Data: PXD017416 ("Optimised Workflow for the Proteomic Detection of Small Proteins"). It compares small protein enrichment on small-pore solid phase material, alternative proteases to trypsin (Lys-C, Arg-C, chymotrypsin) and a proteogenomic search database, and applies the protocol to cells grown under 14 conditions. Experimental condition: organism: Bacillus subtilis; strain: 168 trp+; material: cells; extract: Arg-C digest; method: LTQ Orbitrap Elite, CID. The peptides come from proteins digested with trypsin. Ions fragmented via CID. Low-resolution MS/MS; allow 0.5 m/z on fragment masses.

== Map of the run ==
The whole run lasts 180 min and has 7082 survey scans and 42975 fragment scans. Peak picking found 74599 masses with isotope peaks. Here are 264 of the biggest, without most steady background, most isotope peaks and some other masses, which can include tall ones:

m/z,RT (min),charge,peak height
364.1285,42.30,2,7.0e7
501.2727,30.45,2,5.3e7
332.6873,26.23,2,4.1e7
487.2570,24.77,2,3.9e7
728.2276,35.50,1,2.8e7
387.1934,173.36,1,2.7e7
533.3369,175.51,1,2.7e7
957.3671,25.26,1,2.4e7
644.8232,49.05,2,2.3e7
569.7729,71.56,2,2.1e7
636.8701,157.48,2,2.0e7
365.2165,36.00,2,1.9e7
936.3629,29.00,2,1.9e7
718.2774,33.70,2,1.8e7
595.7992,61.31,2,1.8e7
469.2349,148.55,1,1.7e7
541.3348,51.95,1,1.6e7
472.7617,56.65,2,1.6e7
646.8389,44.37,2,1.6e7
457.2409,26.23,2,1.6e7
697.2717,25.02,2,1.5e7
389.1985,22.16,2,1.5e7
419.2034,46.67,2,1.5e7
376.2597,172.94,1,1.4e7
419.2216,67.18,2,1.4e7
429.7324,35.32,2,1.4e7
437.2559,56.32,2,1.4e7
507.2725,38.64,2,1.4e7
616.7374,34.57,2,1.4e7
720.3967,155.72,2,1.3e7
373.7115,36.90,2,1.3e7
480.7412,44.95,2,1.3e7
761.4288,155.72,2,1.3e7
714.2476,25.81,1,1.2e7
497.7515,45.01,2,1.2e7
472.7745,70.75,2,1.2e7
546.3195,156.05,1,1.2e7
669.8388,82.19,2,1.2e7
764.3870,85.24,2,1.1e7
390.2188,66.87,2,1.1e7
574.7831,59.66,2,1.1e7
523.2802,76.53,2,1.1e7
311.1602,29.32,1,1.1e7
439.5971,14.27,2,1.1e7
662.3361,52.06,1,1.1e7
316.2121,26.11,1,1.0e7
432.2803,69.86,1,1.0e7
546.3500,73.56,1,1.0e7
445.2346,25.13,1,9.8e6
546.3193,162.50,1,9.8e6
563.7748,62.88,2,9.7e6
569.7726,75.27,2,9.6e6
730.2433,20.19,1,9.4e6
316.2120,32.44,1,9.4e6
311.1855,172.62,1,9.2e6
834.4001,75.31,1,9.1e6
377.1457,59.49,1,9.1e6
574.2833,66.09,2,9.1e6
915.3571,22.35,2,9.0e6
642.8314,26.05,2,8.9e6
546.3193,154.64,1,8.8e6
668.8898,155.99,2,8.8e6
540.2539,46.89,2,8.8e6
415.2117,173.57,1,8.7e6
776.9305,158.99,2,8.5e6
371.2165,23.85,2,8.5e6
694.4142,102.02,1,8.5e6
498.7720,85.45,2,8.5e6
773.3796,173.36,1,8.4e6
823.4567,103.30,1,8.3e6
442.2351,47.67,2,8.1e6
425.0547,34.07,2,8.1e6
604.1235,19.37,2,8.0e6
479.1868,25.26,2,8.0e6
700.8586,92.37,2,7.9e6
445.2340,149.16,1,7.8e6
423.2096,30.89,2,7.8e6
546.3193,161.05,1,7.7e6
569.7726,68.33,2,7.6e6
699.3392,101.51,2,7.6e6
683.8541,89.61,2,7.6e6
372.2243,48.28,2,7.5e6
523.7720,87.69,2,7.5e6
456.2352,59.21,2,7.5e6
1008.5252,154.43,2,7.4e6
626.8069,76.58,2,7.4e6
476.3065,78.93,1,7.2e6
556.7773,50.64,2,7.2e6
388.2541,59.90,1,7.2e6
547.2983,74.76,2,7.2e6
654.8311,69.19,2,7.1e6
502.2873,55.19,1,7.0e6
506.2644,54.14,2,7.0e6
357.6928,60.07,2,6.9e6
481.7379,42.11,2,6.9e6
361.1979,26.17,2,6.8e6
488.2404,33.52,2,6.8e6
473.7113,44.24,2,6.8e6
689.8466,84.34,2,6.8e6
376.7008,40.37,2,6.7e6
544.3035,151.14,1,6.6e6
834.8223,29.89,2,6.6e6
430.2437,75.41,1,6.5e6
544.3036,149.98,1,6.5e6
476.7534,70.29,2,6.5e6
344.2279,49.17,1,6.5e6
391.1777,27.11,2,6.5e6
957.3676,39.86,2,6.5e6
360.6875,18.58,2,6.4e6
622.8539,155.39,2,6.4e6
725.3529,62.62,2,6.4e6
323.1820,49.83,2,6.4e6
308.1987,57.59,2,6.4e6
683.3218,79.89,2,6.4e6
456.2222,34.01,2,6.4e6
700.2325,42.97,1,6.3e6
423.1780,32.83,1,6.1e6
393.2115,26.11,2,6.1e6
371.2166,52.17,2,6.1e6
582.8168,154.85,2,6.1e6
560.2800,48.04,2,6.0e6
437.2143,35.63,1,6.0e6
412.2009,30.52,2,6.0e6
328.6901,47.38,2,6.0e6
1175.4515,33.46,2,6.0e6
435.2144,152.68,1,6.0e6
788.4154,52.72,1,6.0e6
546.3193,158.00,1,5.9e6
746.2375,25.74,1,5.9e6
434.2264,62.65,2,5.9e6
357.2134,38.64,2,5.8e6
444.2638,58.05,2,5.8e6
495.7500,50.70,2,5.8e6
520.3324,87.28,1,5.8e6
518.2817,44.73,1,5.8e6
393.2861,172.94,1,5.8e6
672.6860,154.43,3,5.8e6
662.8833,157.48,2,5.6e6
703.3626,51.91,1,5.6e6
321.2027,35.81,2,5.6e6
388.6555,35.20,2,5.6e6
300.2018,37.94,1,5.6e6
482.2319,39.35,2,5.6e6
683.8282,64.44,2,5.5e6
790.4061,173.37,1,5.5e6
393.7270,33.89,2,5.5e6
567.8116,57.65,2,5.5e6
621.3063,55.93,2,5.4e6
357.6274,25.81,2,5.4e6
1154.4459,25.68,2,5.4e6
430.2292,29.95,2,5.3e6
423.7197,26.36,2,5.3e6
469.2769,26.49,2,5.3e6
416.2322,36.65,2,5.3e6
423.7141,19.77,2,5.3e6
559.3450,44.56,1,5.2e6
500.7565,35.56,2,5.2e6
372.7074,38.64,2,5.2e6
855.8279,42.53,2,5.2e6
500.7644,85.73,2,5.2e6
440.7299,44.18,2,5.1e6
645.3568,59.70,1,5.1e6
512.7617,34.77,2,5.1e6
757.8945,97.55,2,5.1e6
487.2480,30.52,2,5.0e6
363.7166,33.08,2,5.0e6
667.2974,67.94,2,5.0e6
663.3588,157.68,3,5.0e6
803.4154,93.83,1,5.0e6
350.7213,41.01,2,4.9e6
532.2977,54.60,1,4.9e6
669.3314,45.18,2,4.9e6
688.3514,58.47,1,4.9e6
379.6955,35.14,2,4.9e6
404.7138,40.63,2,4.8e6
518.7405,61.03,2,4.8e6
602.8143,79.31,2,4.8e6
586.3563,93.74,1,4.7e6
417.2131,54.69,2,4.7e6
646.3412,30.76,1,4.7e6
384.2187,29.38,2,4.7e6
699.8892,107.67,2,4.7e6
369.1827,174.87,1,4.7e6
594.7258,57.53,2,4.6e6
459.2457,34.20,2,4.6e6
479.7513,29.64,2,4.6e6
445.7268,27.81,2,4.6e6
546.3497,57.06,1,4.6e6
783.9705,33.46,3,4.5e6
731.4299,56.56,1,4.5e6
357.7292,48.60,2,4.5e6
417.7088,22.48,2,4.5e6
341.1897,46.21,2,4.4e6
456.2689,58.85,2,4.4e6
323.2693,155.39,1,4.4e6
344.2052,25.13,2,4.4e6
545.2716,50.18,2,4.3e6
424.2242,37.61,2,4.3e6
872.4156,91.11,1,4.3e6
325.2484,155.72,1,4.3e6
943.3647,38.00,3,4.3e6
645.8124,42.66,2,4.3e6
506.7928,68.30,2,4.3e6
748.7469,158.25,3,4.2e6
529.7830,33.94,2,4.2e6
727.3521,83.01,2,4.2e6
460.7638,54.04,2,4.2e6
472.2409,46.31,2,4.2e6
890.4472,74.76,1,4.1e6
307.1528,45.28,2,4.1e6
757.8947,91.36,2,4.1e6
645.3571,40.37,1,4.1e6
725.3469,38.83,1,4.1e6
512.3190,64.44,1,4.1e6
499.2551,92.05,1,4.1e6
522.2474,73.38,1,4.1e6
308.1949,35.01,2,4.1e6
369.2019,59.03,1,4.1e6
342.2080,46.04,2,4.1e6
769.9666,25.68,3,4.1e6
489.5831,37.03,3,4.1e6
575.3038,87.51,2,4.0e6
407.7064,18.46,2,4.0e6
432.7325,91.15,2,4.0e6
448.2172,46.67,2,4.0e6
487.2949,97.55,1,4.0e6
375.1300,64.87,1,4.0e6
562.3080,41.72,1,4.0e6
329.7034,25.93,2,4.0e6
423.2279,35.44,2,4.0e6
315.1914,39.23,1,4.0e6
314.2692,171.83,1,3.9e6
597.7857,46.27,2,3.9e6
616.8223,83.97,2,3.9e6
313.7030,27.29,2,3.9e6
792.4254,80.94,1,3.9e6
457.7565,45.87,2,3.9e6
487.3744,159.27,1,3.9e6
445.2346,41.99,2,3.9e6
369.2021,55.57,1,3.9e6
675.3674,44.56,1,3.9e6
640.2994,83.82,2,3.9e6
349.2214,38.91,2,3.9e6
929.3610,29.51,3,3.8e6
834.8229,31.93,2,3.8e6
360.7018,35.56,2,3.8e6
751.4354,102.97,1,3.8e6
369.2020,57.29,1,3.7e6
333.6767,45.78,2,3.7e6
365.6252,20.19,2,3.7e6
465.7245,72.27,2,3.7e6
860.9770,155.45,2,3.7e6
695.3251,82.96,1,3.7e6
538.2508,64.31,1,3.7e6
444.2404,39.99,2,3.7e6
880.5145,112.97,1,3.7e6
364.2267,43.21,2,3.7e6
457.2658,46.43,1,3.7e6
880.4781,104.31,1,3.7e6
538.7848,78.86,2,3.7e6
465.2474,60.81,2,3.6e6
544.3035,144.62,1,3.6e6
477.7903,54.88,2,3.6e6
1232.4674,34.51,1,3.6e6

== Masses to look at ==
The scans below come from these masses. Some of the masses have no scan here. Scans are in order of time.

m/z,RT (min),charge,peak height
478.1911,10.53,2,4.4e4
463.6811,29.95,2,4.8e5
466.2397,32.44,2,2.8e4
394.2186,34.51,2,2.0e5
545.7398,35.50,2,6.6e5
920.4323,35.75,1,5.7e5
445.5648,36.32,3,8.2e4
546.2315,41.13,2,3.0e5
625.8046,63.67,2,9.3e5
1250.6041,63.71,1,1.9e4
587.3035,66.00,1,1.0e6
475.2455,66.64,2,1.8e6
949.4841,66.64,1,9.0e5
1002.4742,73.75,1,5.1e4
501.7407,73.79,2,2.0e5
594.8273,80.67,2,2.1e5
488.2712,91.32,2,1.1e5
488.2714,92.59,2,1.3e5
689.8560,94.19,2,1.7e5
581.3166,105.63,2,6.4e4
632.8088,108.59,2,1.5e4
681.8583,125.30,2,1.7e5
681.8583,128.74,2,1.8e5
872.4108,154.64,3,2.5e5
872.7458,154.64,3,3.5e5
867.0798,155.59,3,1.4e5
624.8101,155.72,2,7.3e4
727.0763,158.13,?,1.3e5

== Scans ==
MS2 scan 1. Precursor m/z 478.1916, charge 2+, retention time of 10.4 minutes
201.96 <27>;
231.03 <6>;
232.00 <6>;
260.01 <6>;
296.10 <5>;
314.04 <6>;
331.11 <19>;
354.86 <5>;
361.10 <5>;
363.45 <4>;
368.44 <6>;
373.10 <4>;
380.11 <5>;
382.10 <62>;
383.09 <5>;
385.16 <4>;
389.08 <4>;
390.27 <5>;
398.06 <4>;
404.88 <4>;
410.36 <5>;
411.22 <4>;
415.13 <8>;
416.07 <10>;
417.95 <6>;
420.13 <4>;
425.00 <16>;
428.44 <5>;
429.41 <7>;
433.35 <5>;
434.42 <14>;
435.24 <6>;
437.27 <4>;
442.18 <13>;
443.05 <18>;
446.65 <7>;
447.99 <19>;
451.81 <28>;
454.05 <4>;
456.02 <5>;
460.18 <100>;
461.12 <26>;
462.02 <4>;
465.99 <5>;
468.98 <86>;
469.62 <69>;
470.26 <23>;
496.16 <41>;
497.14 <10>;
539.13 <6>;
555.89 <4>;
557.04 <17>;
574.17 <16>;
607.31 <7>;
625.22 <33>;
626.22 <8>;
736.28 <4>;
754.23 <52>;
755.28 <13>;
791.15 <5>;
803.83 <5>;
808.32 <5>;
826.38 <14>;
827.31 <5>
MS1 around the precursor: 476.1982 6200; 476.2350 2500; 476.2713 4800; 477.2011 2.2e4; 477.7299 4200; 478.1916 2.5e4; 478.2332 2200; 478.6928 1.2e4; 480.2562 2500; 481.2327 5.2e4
Putative peptide: SNEENPEH
Confidence: near certain, 99%
Fragment matches: 201.96 b2, 314.04 b3-17, 331.11 b3, 382.10 y3, 383.09 y3 13C, 442.18 b4-18, 443.05 b4-17, 460.18 b4, 461.12 b4 13C, 468.98 parent-18^2+, 496.16 y4, 497.14 y4 13C, 574.17 b5, 625.22 y5, 626.22 y5 13C, 736.28 y6-18, 754.23 y6, 755.28 y6 13C

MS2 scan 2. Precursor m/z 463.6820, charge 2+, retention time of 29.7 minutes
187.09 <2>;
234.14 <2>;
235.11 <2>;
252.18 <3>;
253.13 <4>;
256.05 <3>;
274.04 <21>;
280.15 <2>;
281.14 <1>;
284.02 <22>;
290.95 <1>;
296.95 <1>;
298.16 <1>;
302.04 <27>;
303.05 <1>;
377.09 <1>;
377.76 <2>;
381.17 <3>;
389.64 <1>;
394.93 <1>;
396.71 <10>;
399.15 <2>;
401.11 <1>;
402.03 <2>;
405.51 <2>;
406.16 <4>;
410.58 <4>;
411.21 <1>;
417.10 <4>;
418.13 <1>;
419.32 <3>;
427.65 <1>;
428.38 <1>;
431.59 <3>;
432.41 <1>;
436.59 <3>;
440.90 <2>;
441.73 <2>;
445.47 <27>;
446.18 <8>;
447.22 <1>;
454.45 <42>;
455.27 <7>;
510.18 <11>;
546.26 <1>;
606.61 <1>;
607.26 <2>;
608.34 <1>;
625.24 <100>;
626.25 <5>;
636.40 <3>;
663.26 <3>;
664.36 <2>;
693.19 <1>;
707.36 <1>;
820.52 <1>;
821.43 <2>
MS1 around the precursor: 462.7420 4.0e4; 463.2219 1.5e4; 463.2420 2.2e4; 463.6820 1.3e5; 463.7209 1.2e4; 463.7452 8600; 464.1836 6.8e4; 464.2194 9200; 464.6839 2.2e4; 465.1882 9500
Putative peptide: DWDEM[Oxidation]SK
Confidence: near certain, 99%
Fragment matches: 274.04 a2, 284.02 b2-18, 302.04 b2, 381.17 y3, 406.16 y6^2+, 417.10 b3, 418.13 b3 13C, 454.45 parent-18^2+, 510.18 y4, 625.24 y5, 626.25 y5 13C

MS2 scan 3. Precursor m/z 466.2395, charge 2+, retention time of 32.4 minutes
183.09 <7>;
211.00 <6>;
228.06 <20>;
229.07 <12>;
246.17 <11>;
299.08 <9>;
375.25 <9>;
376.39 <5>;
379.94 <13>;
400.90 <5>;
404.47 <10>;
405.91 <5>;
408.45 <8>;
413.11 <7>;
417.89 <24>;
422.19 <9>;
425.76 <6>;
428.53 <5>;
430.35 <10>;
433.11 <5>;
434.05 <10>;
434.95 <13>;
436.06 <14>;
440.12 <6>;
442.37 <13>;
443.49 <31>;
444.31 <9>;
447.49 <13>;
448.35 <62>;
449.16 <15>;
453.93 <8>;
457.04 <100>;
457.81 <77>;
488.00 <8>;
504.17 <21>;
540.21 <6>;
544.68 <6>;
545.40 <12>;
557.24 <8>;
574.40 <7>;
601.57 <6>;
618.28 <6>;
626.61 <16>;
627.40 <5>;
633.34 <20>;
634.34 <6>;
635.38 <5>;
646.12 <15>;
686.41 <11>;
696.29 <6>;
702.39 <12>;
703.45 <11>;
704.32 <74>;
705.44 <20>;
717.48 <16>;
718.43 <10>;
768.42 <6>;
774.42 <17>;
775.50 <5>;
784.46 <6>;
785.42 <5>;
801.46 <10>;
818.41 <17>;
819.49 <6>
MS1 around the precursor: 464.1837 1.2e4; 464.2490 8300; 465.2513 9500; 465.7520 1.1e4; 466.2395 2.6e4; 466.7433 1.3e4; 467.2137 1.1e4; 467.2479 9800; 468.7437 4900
Putative peptide: LNAEEEVK
Confidence: near certain, 99%
Fragment matches: 211.00 b2-17, 228.06 b2, 246.17 y2, 299.08 b3, 375.25 y3, 457.04 parent-18^2+, 504.17 y4, 540.21 b5-17, 557.24 b5, 633.34 y5, 634.34 y5 13C, 686.41 b6 or y6-18, 704.32 y6, 705.44 y6 13C, 768.42 b7-17, 818.41 y7, 819.49 y7 13C

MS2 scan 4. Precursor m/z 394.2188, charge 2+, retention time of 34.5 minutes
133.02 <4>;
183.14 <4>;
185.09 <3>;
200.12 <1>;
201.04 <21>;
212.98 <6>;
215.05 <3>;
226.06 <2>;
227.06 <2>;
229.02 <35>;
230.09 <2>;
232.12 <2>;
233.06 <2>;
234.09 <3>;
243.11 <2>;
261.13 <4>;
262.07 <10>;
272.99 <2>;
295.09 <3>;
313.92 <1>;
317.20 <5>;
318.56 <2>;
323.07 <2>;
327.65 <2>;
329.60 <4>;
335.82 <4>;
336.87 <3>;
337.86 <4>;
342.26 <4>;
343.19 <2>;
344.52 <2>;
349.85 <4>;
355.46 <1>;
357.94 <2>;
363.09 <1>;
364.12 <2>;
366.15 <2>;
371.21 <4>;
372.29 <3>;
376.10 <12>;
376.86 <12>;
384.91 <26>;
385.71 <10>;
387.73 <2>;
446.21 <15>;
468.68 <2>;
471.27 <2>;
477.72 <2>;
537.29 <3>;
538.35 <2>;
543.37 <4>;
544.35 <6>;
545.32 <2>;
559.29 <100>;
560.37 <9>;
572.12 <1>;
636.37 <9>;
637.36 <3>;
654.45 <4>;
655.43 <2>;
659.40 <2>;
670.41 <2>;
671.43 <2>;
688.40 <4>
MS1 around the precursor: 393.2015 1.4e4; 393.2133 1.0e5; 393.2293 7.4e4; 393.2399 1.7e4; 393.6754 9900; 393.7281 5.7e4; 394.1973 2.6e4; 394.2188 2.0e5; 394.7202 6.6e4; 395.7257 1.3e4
Putative peptide: VEIERAA
Confidence: near certain, 99%
Fragment matches: 201.04 a2, 229.02 b2, 317.20 y3, 342.26 b3, 446.21 y4, 559.29 y5, 560.37 y5 13C, 688.40 y6

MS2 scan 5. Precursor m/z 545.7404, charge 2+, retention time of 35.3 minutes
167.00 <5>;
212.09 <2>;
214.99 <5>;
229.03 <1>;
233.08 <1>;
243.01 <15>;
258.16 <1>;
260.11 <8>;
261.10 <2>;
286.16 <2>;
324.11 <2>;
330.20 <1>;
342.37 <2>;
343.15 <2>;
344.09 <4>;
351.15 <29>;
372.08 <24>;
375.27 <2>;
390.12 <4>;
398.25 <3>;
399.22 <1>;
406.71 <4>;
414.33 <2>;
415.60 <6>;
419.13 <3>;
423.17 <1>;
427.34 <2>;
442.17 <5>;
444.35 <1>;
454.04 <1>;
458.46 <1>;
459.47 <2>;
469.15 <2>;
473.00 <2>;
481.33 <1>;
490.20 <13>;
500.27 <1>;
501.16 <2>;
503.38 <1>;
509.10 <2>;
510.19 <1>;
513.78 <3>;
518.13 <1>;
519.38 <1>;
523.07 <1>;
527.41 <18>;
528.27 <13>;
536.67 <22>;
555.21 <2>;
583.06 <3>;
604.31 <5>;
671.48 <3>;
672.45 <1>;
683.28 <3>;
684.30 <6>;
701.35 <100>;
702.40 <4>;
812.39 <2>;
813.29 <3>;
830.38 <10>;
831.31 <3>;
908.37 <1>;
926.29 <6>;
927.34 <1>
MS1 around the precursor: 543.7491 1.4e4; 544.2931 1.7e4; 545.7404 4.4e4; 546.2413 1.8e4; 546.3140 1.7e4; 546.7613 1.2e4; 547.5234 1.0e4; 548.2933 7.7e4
Putative peptide: EMEPNDDIK
Confidence: near certain, 99%
Fragment matches: 243.01 b2-18, 260.11 y2, 351.15 y6^2+, 372.08 b3-18, 375.27 y3, 390.12 b3, 406.71 y7-18^2+, 415.60 y7^2+, 490.20 y4, 536.67 parent-18^2+, 604.31 y5, 683.28 y6-18, 684.30 y6-17, 701.35 y6, 702.40 y6 13C, 812.39 y7-18, 830.38 y7, 831.31 b7, 926.29 b8-18

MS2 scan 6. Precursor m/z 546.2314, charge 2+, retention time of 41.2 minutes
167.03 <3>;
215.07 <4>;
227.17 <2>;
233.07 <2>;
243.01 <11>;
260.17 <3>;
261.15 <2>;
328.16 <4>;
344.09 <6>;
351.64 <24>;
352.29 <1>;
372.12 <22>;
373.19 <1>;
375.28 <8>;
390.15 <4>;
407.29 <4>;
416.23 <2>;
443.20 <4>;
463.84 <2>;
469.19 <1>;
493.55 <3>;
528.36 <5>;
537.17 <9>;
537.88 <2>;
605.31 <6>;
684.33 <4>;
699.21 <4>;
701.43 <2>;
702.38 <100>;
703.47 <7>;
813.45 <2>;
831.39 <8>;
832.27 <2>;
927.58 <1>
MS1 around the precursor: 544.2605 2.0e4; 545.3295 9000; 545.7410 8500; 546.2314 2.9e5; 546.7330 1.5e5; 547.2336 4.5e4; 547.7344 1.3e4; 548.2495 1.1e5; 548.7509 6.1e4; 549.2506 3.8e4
Compared with scan 5, the neutral mass is about 0.98 Da heavier. Recurring here: scan 5's b3, y2, y3 and y6^2+.
Putative peptide: EMEPN[Deamidated]DDIK
Confidence: very likely, 95%
Fragment matches: 243.01 b2-18, 260.17 y2, 261.15 b2, 351.64 y6^2+, 372.12 b3-18, 373.19 b3-18 13C, 375.28 y3, 390.15 b3, 407.29 y7-18^2+, 416.23 y7^2+, 469.19 b4-18, 537.17 parent-18^2+, 605.31 y5, 684.33 y6-18, 699.21 b6-18, 702.38 y6, 703.47 y6 13C, 813.45 y7-18, 831.39 y7, 832.27 b7

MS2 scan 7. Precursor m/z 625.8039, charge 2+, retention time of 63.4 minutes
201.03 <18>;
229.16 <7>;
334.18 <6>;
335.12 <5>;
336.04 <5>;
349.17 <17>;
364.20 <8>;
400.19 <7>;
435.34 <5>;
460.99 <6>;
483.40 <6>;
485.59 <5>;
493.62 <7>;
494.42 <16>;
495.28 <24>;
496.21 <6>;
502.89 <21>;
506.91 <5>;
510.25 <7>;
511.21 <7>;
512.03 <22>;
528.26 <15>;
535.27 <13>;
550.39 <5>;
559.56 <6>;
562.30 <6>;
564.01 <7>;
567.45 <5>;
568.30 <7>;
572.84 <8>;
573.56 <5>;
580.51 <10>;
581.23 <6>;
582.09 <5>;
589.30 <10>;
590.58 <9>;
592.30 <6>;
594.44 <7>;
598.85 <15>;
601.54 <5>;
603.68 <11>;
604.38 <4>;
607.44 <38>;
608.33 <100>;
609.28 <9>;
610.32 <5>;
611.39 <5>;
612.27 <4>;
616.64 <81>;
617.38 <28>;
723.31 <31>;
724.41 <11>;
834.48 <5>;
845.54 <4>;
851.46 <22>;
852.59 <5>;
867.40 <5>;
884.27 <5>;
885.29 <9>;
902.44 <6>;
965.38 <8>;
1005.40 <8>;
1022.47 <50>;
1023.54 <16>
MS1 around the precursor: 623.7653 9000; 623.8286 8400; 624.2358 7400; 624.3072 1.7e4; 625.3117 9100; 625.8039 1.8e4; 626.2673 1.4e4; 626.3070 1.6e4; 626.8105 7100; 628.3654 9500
Putative peptide: DLGNQTSWTTK
Confidence: near certain, 99%
Fragment matches: 201.03 a2, 229.16 b2, 349.17 y3, 400.19 b4, 483.40 y8^2+, 502.89 y9-18^2+, 510.25 b5-18, 512.03 y9^2+, 528.26 b5, 535.27 y4, 568.30 y10^2+, 604.38 y5-18, 616.64 parent-18^2+, 723.31 y6, 724.41 y6 13C, 851.46 y7, 852.59 y7 13C, 884.27 b8-18, 885.29 b8-17, 902.44 b8, 965.38 y8, 1005.40 y9-17, 1022.47 y9, 1023.54 y9 13C

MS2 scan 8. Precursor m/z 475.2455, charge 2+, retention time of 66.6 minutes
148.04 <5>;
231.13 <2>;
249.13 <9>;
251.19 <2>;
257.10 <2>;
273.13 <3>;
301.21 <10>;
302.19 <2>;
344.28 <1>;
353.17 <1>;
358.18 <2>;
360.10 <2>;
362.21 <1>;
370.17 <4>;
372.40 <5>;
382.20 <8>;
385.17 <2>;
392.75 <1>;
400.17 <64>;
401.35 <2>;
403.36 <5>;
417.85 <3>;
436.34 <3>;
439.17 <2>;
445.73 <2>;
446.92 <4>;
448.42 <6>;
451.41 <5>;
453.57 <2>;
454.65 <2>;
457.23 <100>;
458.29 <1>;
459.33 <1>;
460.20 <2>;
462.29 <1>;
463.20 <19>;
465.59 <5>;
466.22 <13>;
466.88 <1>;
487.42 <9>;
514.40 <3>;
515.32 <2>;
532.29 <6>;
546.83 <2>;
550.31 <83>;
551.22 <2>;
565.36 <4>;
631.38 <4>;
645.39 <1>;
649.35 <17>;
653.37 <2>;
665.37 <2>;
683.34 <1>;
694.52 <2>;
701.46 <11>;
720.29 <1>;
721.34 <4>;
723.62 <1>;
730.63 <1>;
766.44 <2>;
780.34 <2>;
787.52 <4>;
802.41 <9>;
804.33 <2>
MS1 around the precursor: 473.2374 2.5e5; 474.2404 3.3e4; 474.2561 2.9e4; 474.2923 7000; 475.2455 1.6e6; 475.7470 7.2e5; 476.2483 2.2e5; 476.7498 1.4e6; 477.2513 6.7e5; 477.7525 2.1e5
Putative peptide: GSGVVSTITE
Confidence: near certain, 99%
Fragment matches: 148.04 y1, 231.13 y2-18, 249.13 y2, 273.13 a4, 301.21 b4, 382.20 b5-18, 400.17 b5, 401.35 b5 13C, 463.20 y4, 466.22 parent-18^2+, 487.42 b6, 532.29 y5-18, 550.31 y5, 551.22 y5 13C, 631.38 y6-18, 649.35 y6, 701.46 b8, 787.52 y8-18, 802.41 b9

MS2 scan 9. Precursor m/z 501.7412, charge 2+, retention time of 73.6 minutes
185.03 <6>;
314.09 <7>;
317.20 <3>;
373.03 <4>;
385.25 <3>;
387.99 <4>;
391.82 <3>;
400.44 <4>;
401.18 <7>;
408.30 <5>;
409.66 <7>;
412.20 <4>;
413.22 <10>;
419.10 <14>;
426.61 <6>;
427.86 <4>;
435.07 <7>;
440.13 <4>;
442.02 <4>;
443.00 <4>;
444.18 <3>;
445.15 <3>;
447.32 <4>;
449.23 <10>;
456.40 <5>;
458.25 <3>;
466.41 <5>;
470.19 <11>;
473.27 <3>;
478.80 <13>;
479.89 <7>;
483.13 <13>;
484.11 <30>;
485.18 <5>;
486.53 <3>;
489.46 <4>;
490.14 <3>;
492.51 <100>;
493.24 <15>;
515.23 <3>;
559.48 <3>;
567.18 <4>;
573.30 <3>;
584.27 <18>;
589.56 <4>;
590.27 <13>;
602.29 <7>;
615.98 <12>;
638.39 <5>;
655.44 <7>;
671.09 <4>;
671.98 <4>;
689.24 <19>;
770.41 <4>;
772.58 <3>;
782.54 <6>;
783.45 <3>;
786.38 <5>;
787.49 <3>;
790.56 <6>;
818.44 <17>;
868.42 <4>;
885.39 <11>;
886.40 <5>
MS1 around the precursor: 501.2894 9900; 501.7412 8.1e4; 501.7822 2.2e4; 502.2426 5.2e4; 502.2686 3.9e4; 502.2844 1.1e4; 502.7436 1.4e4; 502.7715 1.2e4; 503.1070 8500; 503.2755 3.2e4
Putative peptide: ALEVGNADDV
Confidence: near certain, 99%
Fragment matches: 185.03 b2, 314.09 b3, 385.25 a4, 401.18 y4-18, 413.22 b4, 419.10 y4, 470.19 b5, 492.51 parent-18^2+, 515.23 y5-18, 567.18 b6-17, 584.27 b6, 590.27 y6, 655.44 b7, 689.24 y7, 770.41 b8, 818.44 y8, 868.42 b9-17, 885.39 b9, 886.40 b9 13C

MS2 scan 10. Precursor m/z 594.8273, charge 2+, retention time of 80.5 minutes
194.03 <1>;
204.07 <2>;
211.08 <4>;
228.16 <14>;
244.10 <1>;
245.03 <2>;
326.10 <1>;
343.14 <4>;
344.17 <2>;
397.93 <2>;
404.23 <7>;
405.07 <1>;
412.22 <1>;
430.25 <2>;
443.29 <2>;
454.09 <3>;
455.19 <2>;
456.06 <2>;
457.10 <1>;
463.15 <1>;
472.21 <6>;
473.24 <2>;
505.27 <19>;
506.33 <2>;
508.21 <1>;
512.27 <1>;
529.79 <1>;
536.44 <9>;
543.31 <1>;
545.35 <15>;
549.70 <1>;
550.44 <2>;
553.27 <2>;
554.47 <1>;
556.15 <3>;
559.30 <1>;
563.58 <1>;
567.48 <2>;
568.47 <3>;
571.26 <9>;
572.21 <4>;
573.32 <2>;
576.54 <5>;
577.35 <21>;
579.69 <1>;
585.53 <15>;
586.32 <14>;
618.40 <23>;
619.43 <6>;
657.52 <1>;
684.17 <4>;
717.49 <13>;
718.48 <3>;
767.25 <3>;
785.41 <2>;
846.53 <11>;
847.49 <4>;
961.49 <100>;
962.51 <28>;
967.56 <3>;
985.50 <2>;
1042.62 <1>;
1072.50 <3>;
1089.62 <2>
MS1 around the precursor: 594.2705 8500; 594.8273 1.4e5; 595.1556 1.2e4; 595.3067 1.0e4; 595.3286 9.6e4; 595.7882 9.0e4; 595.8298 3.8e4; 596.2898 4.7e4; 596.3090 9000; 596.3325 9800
Putative peptide: VQDEVITSLGK
Confidence: near certain, 99%
Fragment matches: 211.08 b2-17, 228.16 b2, 343.14 b3, 404.23 y4, 405.07 y4 13C, 454.09 b4-18, 472.21 b4, 473.24 b4 13C, 505.27 y5, 506.33 y5 13C, 536.44 y10-18^2+, 545.35 y10^2+, 553.27 b5-18, 571.26 b5, 572.21 b5 13C, 585.53 parent-18^2+, 618.40 y6, 619.43 y6 13C, 717.49 y7, 718.48 y7 13C, 767.25 b7-18, 785.41 b7, 846.53 y8, 847.49 y8 13C, 961.49 y9, 962.51 y9 13C, 967.56 b9-18, 1072.50 y10-17

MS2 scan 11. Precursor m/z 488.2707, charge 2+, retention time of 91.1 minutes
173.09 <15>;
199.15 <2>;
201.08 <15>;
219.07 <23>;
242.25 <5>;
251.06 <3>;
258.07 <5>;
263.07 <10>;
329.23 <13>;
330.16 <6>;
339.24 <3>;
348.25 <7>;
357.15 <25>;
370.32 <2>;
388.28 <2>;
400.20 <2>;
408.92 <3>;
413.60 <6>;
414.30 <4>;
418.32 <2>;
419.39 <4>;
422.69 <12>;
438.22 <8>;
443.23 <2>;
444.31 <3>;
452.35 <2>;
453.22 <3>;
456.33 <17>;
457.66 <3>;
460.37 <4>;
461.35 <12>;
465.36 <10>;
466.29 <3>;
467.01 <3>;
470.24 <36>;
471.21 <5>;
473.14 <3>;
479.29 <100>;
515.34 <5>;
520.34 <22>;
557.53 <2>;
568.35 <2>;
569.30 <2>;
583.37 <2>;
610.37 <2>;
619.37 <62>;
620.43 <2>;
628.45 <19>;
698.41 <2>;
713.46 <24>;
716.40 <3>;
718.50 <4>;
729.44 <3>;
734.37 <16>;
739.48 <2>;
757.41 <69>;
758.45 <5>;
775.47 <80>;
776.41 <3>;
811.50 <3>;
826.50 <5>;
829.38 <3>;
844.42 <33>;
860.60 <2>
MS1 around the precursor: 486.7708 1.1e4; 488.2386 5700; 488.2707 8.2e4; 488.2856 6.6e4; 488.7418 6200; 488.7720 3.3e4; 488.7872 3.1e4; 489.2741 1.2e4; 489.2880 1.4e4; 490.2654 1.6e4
Putative peptide: KLDGTLESL
Confidence: near certain, 99%
Fragment matches: 201.08 y2-18, 219.07 y2, 242.25 b2, 329.23 a3, 339.24 b3-18, 348.25 y3, 357.15 b3, 414.30 b4, 422.69 b8^2+, 461.35 y4, 479.29 parent-18^2+, 515.34 b5, 619.37 y6, 620.43 y6 13C, 628.45 b6, 716.40 y7-18, 729.44 a7, 734.37 y7, 739.48 b7-18, 757.41 b7, 758.45 b7 13C, 826.50 b8-18, 829.38 y8-18, 844.42 b8

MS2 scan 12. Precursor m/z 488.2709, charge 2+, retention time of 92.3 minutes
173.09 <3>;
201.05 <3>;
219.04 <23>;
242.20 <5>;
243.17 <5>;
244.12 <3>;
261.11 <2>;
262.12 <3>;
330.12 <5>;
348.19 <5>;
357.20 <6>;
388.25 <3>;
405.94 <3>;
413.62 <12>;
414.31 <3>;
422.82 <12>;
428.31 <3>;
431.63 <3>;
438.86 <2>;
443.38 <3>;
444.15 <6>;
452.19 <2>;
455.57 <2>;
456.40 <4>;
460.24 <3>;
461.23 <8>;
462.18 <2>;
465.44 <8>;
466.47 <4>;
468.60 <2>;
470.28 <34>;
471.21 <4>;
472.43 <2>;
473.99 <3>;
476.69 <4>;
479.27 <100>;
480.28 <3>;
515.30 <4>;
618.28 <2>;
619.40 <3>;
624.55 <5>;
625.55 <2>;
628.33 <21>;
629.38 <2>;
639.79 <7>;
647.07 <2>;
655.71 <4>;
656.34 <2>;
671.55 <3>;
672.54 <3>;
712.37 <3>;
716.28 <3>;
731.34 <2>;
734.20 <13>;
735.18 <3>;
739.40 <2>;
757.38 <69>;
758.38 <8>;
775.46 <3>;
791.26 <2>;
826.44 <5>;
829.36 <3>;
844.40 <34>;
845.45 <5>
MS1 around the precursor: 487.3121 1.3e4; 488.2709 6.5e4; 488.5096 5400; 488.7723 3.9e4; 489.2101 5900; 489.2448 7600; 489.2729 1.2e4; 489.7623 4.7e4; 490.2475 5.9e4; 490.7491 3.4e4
Same precursor as scan 11. Shared peaks include that scan's b7, b8, b8^2+, y2, y3, y4, y6 and y7.
Putative peptide: KLDGTLESL
Confidence: near certain, 99%
Fragment matches: 201.05 y2-18, 219.04 y2, 242.20 b2, 330.12 y3-18, 348.19 y3, 357.20 b3, 422.82 b8^2+, 461.23 y4, 462.18 y4 13C, 479.27 parent-18^2+, 515.30 b5, 619.40 y6, 628.33 b6, 629.38 b6 13C, 716.28 y7-18, 734.20 y7, 735.18 y7 13C, 739.40 b7-18, 757.38 b7, 758.38 b7 13C, 826.44 b8-18, 829.36 y8-18, 844.40 b8, 845.45 b8 13C

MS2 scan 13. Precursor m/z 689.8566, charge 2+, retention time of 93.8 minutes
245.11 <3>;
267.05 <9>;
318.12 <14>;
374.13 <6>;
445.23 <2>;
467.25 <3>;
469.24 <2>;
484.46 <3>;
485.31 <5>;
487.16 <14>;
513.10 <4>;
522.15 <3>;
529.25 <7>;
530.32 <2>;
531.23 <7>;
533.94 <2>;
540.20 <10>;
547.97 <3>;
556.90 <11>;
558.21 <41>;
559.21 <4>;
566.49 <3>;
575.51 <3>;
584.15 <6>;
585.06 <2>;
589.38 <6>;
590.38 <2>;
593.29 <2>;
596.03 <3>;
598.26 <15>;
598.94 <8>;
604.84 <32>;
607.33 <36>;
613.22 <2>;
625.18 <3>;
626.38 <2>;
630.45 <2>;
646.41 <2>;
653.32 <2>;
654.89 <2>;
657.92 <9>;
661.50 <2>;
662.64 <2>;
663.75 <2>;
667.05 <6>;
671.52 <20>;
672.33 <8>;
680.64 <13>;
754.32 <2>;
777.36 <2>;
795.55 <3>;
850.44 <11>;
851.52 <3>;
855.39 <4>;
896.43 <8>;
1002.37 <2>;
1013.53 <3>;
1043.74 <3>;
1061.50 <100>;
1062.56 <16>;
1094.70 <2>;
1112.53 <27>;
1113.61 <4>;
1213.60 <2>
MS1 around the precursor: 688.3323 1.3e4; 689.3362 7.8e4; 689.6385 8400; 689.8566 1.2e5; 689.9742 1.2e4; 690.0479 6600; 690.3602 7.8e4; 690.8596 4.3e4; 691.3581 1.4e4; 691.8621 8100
Putative peptide: GLM[Oxidation]PNPKTGTVTF
Confidence: near certain, 99%
Fragment matches: 267.05 y2, 318.12 b3, 467.25 y4, 529.25 b5, 530.32 b5 13C, 531.23 y10^2+, 556.90 b11^2+, 598.26 a6 or b12-18^2+, 604.84 y11^2+, 607.33 b12^2+, 661.50 y12^2+, 680.64 parent-18^2+, 754.32 b7, 850.44 y8, 851.52 y8 13C, 855.39 b8, 1013.53 b10, 1061.50 y10, 1062.56 y10 13C, 1112.53 b11, 1113.61 b11 13C, 1213.60 b12

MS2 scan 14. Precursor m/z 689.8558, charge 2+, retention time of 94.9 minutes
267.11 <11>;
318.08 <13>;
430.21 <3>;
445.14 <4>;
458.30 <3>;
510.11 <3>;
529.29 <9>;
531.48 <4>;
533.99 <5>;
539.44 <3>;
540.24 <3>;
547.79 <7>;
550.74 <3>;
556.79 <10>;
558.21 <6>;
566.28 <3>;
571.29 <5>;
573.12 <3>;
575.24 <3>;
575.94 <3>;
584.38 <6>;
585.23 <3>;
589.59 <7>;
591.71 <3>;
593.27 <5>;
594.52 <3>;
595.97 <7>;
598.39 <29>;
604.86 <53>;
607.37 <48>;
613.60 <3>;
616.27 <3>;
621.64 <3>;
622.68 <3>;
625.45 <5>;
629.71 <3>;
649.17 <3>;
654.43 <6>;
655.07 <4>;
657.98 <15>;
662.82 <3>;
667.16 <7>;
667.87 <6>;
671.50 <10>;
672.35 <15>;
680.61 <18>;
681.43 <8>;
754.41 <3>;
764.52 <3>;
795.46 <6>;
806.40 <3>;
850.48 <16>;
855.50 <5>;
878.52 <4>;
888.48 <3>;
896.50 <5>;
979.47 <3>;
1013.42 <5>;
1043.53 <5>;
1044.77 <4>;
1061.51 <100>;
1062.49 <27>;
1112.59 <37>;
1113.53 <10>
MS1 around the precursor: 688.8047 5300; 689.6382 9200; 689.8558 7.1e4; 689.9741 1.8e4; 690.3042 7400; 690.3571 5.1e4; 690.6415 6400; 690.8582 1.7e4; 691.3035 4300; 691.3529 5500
Same precursor as scan 13. Shared peaks include scan 13's b10, b11, b11^2+, b12^2+, y2, y8, y10 and y11^2+.
Putative peptide: GLM[Oxidation]PNPKTGTVTF
Confidence: near certain, 99%
Fragment matches: 267.11 y2, 318.08 b3, 529.29 b5, 556.79 b11^2+, 598.39 a6 or b12-18^2+, 604.86 y11^2+, 607.37 b12^2+, 680.61 parent-18^2+, 754.41 b7, 850.48 y8, 855.50 b8, 1013.42 b10, 1043.53 y10-18, 1061.51 y10, 1062.49 y10 13C, 1112.59 b11, 1113.53 b11 13C

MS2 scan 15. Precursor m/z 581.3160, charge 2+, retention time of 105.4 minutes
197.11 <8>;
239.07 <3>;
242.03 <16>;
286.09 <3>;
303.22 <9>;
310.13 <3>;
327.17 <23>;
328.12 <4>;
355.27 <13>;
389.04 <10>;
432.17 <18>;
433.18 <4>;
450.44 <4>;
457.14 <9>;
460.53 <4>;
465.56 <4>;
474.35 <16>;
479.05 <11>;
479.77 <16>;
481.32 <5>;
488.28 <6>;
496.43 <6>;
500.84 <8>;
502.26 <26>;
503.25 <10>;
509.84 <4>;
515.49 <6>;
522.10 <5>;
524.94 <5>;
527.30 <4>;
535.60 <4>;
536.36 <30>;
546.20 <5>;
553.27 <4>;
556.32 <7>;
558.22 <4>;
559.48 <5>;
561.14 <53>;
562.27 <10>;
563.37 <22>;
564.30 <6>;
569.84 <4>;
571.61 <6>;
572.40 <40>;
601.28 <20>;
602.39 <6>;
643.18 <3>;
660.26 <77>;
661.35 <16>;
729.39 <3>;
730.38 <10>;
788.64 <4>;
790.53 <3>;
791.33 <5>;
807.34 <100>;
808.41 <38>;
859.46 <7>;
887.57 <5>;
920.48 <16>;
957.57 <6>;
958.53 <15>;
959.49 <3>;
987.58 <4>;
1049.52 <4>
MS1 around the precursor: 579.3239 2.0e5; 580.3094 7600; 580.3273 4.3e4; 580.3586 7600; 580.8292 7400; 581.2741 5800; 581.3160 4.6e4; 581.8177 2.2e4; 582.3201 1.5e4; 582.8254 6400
Putative peptide: LGALFVEEQR
Confidence: near certain, 99%
Fragment matches: 242.03 b3, 286.09 y2-17, 303.22 y2, 327.17 a4, 355.27 b4, 432.17 y3, 433.18 y3 13C, 502.26 b5, 503.25 b5 13C, 561.14 y4, 562.27 y4 13C, 572.40 parent-18^2+, 601.28 b6, 602.39 b6 13C, 643.18 y5-17, 660.26 y5, 661.35 y5 13C, 730.38 b7, 807.34 y6, 808.41 y6 13C, 859.46 b8, 920.48 y7, 987.58 b9

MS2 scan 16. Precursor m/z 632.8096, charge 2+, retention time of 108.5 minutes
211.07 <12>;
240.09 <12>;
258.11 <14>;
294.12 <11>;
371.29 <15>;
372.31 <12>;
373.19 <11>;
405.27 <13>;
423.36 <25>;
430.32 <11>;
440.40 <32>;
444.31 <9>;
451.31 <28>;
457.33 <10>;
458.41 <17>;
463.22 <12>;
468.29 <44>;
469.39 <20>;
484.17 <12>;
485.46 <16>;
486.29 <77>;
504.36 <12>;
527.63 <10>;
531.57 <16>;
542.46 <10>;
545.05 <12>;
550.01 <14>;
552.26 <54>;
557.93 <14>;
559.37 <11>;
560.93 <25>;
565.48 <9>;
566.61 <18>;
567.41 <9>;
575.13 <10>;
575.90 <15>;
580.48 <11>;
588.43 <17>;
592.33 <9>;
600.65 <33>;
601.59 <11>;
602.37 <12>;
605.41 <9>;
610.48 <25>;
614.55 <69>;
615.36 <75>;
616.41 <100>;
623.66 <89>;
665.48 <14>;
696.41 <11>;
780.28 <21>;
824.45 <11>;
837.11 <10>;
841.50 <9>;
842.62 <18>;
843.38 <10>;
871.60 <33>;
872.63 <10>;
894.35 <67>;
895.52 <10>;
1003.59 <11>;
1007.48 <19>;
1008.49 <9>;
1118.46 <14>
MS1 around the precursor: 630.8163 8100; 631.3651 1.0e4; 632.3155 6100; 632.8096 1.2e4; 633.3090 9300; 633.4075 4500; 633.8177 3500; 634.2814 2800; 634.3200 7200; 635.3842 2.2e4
Putative peptide: GSLLNDIEEM[Oxidation]K
Confidence: near certain, 99%
Fragment matches: 240.09 b3-18, 258.11 b3, 294.12 y2, 371.29 b4, 405.27 y3-18, 423.36 y3, 468.29 b5-17, 485.46 b5, 504.36 y8^2+, 552.26 y4, 560.93 y9^2+, 623.66 parent-18^2+, 665.48 y5, 696.41 b7-17, 780.28 y6, 824.45 b8-18, 842.62 b8, 894.35 y7, 895.52 y7 13C, 1007.48 y8, 1008.49 y8 13C, 1118.46 b10

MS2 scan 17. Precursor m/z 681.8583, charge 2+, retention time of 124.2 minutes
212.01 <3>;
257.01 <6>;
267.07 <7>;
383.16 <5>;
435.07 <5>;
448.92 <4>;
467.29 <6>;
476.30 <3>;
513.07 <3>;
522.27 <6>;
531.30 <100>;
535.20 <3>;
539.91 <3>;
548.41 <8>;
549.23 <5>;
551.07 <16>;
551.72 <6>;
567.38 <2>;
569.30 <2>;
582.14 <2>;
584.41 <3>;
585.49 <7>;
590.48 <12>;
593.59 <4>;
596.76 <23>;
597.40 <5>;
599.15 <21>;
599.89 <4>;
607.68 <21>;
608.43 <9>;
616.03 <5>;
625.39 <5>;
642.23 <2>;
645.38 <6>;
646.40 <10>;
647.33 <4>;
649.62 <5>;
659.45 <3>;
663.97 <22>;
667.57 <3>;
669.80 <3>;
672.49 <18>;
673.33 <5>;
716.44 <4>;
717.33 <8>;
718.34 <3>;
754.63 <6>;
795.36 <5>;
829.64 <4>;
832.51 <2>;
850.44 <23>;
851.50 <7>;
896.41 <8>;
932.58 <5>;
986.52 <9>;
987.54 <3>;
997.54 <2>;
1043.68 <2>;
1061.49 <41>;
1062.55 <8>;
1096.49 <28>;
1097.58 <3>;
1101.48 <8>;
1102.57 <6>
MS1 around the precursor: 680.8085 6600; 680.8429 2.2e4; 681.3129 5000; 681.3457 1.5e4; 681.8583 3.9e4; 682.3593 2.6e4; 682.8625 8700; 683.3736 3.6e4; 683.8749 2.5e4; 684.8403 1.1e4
Relative to scan 14, this peptide measures about 16.00 Da lighter. Shared peaks include that scan's y2, y8 and y10. Shifted by that mass, divided by the ion's charge: scan 14's b10 to 997.54, b11 to 1096.49, y11^2+ to 596.76.
Putative peptide: GLMPNPKTGTVTF
Confidence: near certain, 99%
Fragment matches: 267.07 y2, 467.29 y4, 531.30 y10^2+, 596.76 y11^2+, 625.39 y6, 850.44 y8, 851.50 y8 13C, 896.41 b9, 997.54 b10, 1061.49 y10, 1062.55 y10 13C, 1096.49 b11, 1097.58 b11 13C

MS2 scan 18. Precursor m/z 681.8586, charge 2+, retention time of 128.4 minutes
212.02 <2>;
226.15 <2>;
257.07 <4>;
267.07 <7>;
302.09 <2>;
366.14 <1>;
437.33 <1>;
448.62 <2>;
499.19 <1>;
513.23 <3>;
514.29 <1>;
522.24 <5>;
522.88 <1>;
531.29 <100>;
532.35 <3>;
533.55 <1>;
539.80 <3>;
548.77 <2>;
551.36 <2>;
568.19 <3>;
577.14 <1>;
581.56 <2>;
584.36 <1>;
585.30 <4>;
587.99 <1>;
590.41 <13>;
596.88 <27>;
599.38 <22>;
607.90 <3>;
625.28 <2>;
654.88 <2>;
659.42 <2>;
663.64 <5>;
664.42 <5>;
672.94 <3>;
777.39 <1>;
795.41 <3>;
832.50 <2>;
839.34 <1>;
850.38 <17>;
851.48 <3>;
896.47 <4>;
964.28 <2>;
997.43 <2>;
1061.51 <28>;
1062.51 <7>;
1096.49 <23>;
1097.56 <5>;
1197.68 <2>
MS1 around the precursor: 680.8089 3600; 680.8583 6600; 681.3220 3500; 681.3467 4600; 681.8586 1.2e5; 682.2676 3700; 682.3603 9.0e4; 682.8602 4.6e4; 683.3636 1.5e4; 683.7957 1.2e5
Same precursor as scan 17, but 4 min later. Recurring here: scan 17's b9, b10, b11, y2, y8, y10, y10^2+ and y11^2+.
Putative peptide: GLMPNPKTGTVTF
Confidence: near certain, 99%
Fragment matches: 267.07 y2, 366.14 y3, 513.23 b5, 514.29 b5 13C, 522.24 y10-18^2+, 531.29 y10^2+, 548.77 b11^2+, 590.41 b12-18^2+, 596.88 y11^2+, 599.38 b12^2+, 672.94 parent-18^2+, 850.38 y8, 851.48 y8 13C, 896.47 b9, 997.43 b10, 1061.51 y10, 1062.51 y10 13C, 1096.49 b11, 1097.56 b11 13C, 1197.68 b12

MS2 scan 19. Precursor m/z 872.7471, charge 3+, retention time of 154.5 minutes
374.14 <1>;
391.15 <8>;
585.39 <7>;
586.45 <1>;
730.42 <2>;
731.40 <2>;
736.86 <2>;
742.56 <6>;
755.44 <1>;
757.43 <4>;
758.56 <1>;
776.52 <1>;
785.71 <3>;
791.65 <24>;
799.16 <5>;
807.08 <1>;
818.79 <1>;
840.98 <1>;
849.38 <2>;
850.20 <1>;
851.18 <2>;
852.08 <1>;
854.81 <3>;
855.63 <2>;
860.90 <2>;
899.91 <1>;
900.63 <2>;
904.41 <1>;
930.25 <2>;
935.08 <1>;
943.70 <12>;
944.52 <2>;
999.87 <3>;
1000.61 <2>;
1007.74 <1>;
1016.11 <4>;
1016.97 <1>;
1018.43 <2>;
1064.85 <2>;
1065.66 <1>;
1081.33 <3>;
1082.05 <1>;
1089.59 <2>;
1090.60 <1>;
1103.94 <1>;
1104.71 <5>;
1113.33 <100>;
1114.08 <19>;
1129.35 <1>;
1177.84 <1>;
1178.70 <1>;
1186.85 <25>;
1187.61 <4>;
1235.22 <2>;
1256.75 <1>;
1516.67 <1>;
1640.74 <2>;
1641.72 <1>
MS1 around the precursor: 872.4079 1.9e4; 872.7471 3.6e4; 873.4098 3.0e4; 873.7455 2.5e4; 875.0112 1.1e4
Putative peptide: NEFPEISTTSKYEANM[Oxidation]GDPEVLK at M+1
Confidence: near certain, 99%
Fragment matches: 391.15 b3, 585.39 y5, 586.45 y5 13C, 730.42 b6, 731.40 b6 13C, 742.56 y20^3+, 757.43 y7, 758.56 y7 13C, 791.65 y21^3+, 930.25 b16^2+, 943.70 y17^2+, 999.87 y18^2+, 1016.11 b18^2+, 1113.33 y20^2+, 1186.85 y21^2+

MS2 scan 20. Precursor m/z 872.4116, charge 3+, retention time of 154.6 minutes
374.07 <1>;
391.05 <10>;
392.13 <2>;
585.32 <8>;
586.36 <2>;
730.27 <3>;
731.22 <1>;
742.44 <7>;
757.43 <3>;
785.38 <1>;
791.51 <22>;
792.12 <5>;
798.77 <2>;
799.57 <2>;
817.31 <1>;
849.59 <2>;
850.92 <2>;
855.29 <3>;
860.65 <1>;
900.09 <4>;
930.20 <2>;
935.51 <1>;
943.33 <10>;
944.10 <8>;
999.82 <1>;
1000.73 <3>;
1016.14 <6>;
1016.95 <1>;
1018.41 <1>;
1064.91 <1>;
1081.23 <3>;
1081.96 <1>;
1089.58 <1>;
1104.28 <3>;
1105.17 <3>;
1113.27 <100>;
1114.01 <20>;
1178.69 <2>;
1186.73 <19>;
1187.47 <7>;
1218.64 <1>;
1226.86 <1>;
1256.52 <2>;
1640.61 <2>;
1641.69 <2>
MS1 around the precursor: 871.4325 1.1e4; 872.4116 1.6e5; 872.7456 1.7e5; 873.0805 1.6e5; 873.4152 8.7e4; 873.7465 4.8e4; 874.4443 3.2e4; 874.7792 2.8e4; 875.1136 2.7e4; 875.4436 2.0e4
Putative peptide: NEFPEISTTSKYEANM[Oxidation]GDPEVLK
Confidence: near certain, 99%
Fragment matches: 391.05 b3, 392.13 b3 13C, 585.32 y5, 586.36 y5 13C, 730.27 b6, 731.22 b6 13C, 742.44 y20^3+, 757.43 y7, 791.51 y21^3+, 849.59 y15^2+, 900.09 y16^2+, 943.33 y17^2+, 1016.14 b18^2+, 1113.27 y20^2+, 1186.73 y21^2+

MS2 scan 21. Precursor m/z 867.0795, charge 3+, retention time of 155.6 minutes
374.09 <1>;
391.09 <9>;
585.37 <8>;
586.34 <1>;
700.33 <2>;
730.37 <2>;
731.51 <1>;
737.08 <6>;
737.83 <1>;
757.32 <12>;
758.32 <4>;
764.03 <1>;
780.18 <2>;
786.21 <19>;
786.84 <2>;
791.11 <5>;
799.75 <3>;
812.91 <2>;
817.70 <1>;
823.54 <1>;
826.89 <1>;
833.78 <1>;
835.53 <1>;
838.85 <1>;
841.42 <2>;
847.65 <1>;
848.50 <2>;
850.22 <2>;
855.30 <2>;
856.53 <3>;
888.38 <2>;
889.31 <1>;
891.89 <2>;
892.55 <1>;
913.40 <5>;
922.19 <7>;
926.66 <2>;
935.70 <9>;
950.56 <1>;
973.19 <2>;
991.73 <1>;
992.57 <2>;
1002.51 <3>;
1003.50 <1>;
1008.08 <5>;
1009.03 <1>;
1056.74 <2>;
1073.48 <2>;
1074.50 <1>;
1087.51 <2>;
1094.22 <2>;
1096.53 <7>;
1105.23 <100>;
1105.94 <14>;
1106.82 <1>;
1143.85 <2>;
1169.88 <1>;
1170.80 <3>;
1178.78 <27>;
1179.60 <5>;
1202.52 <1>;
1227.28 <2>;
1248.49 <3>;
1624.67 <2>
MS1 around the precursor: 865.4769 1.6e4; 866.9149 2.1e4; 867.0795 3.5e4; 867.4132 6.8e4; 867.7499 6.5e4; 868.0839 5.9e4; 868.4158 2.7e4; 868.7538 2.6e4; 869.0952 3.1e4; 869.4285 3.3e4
Compared with scan 20, the neutral mass is about 16.00 Da lighter. The peaks in common include that scan's b3, y5 and y7. Moved by the same mass, divided by the ion's charge: that scan's b18^2+ to 1008.08, y16^2+ to 891.89, y17^2+ to 935.70, y20^2+ to 1105.23, y20^3+ to 737.08.
Putative peptide: NEFPEISTTSKYEANMGDPEVLK
Confidence: near certain, 99%
Fragment matches: 391.09 b3, 585.37 y5, 586.34 y5 13C, 737.08 y20^3+, 757.32 y7, 758.32 y7 13C, 786.21 y21^3+, 856.53 b15^2+, 888.38 y8, 889.31 y8 13C, 891.89 y16^2+, 922.19 b16^2+, 935.70 y17^2+, 1002.51 y9, 1003.50 y9 13C, 1008.08 b18^2+, 1073.48 y10, 1074.50 y10 13C, 1105.23 y20^2+, 1170.80 b21^2+, 1178.78 y21^2+, 1202.52 y11

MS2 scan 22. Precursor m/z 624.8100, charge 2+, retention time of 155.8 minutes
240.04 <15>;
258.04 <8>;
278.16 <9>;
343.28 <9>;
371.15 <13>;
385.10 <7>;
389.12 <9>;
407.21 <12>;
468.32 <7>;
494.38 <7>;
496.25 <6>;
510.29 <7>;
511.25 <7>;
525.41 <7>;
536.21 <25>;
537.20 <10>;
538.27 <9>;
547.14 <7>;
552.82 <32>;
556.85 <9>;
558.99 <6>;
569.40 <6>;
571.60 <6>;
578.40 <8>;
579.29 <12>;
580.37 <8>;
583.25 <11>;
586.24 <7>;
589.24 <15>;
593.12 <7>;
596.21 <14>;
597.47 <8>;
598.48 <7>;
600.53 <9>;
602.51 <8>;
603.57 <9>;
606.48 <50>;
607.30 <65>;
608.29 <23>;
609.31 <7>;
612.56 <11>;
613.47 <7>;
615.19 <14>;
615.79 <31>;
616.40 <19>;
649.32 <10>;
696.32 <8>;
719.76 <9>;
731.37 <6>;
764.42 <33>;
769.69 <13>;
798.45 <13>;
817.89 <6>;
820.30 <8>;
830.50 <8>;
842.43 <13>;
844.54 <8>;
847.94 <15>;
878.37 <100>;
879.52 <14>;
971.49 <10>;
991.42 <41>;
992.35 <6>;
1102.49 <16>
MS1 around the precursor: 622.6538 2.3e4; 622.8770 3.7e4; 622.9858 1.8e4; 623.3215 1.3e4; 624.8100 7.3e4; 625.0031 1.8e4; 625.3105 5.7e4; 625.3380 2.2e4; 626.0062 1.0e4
Against scan 16, this peptide measures about 16.00 Da lighter. Shared peaks include that scan's b3, b4 and b8. Shifted by that mass: scan 16's b10 to 1102.49, y2 to 278.16, y3 to 407.21, y4 to 536.21, y5 to 649.32.
Putative peptide: GSLLNDIEEMK
Confidence: near certain, 99%
Fragment matches: 240.04 b3-18, 258.04 b3, 278.16 y2, 343.28 a4, 371.15 b4, 389.12 y3-18, 407.21 y3, 468.32 b5-17, 496.25 y8^2+, 536.21 y4, 537.20 y4 13C, 552.82 y9^2+, 583.25 b6-17, 596.21 y10^2+, 615.79 parent-18^2+, 649.32 y5, 696.32 b7-17, 764.42 y6, 842.43 b8, 878.37 y7, 879.52 y7 13C, 971.49 b9, 991.42 y8, 992.35 y8 13C, 1102.49 b10

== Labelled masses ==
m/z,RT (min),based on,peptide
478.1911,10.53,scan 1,SNEENPEH
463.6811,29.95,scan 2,DWDEM[Oxidation]SK
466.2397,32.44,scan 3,LNAEEEVK
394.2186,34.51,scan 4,VEIERAA
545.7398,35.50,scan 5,EMEPNDDIK
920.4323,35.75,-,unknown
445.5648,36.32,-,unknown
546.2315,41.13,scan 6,EMEPN[Deamidated]DDIK
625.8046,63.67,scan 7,DLGNQTSWTTK
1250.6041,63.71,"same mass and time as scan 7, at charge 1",DLGNQTSWTTK
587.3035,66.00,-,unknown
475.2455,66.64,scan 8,GSGVVSTITE
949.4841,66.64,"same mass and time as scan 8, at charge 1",GSGVVSTITE
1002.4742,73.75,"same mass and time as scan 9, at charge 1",ALEVGNADDV
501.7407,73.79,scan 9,ALEVGNADDV
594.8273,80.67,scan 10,VQDEVITSLGK
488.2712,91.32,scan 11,KLDGTLESL
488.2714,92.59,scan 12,KLDGTLESL
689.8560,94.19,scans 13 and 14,GLM[Oxidation]PNPKTGTVTF
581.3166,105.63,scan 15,LGALFVEEQR
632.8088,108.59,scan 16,GSLLNDIEEM[Oxidation]K
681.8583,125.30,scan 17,GLMPNPKTGTVTF
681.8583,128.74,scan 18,GLMPNPKTGTVTF
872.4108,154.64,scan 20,NEFPEISTTSKYEANM[Oxidation]GDPEVLK
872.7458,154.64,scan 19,NEFPEISTTSKYEANM[Oxidation]GDPEVLK at M+1
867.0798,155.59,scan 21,NEFPEISTTSKYEANMGDPEVLK
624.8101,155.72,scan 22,GSLLNDIEEMK
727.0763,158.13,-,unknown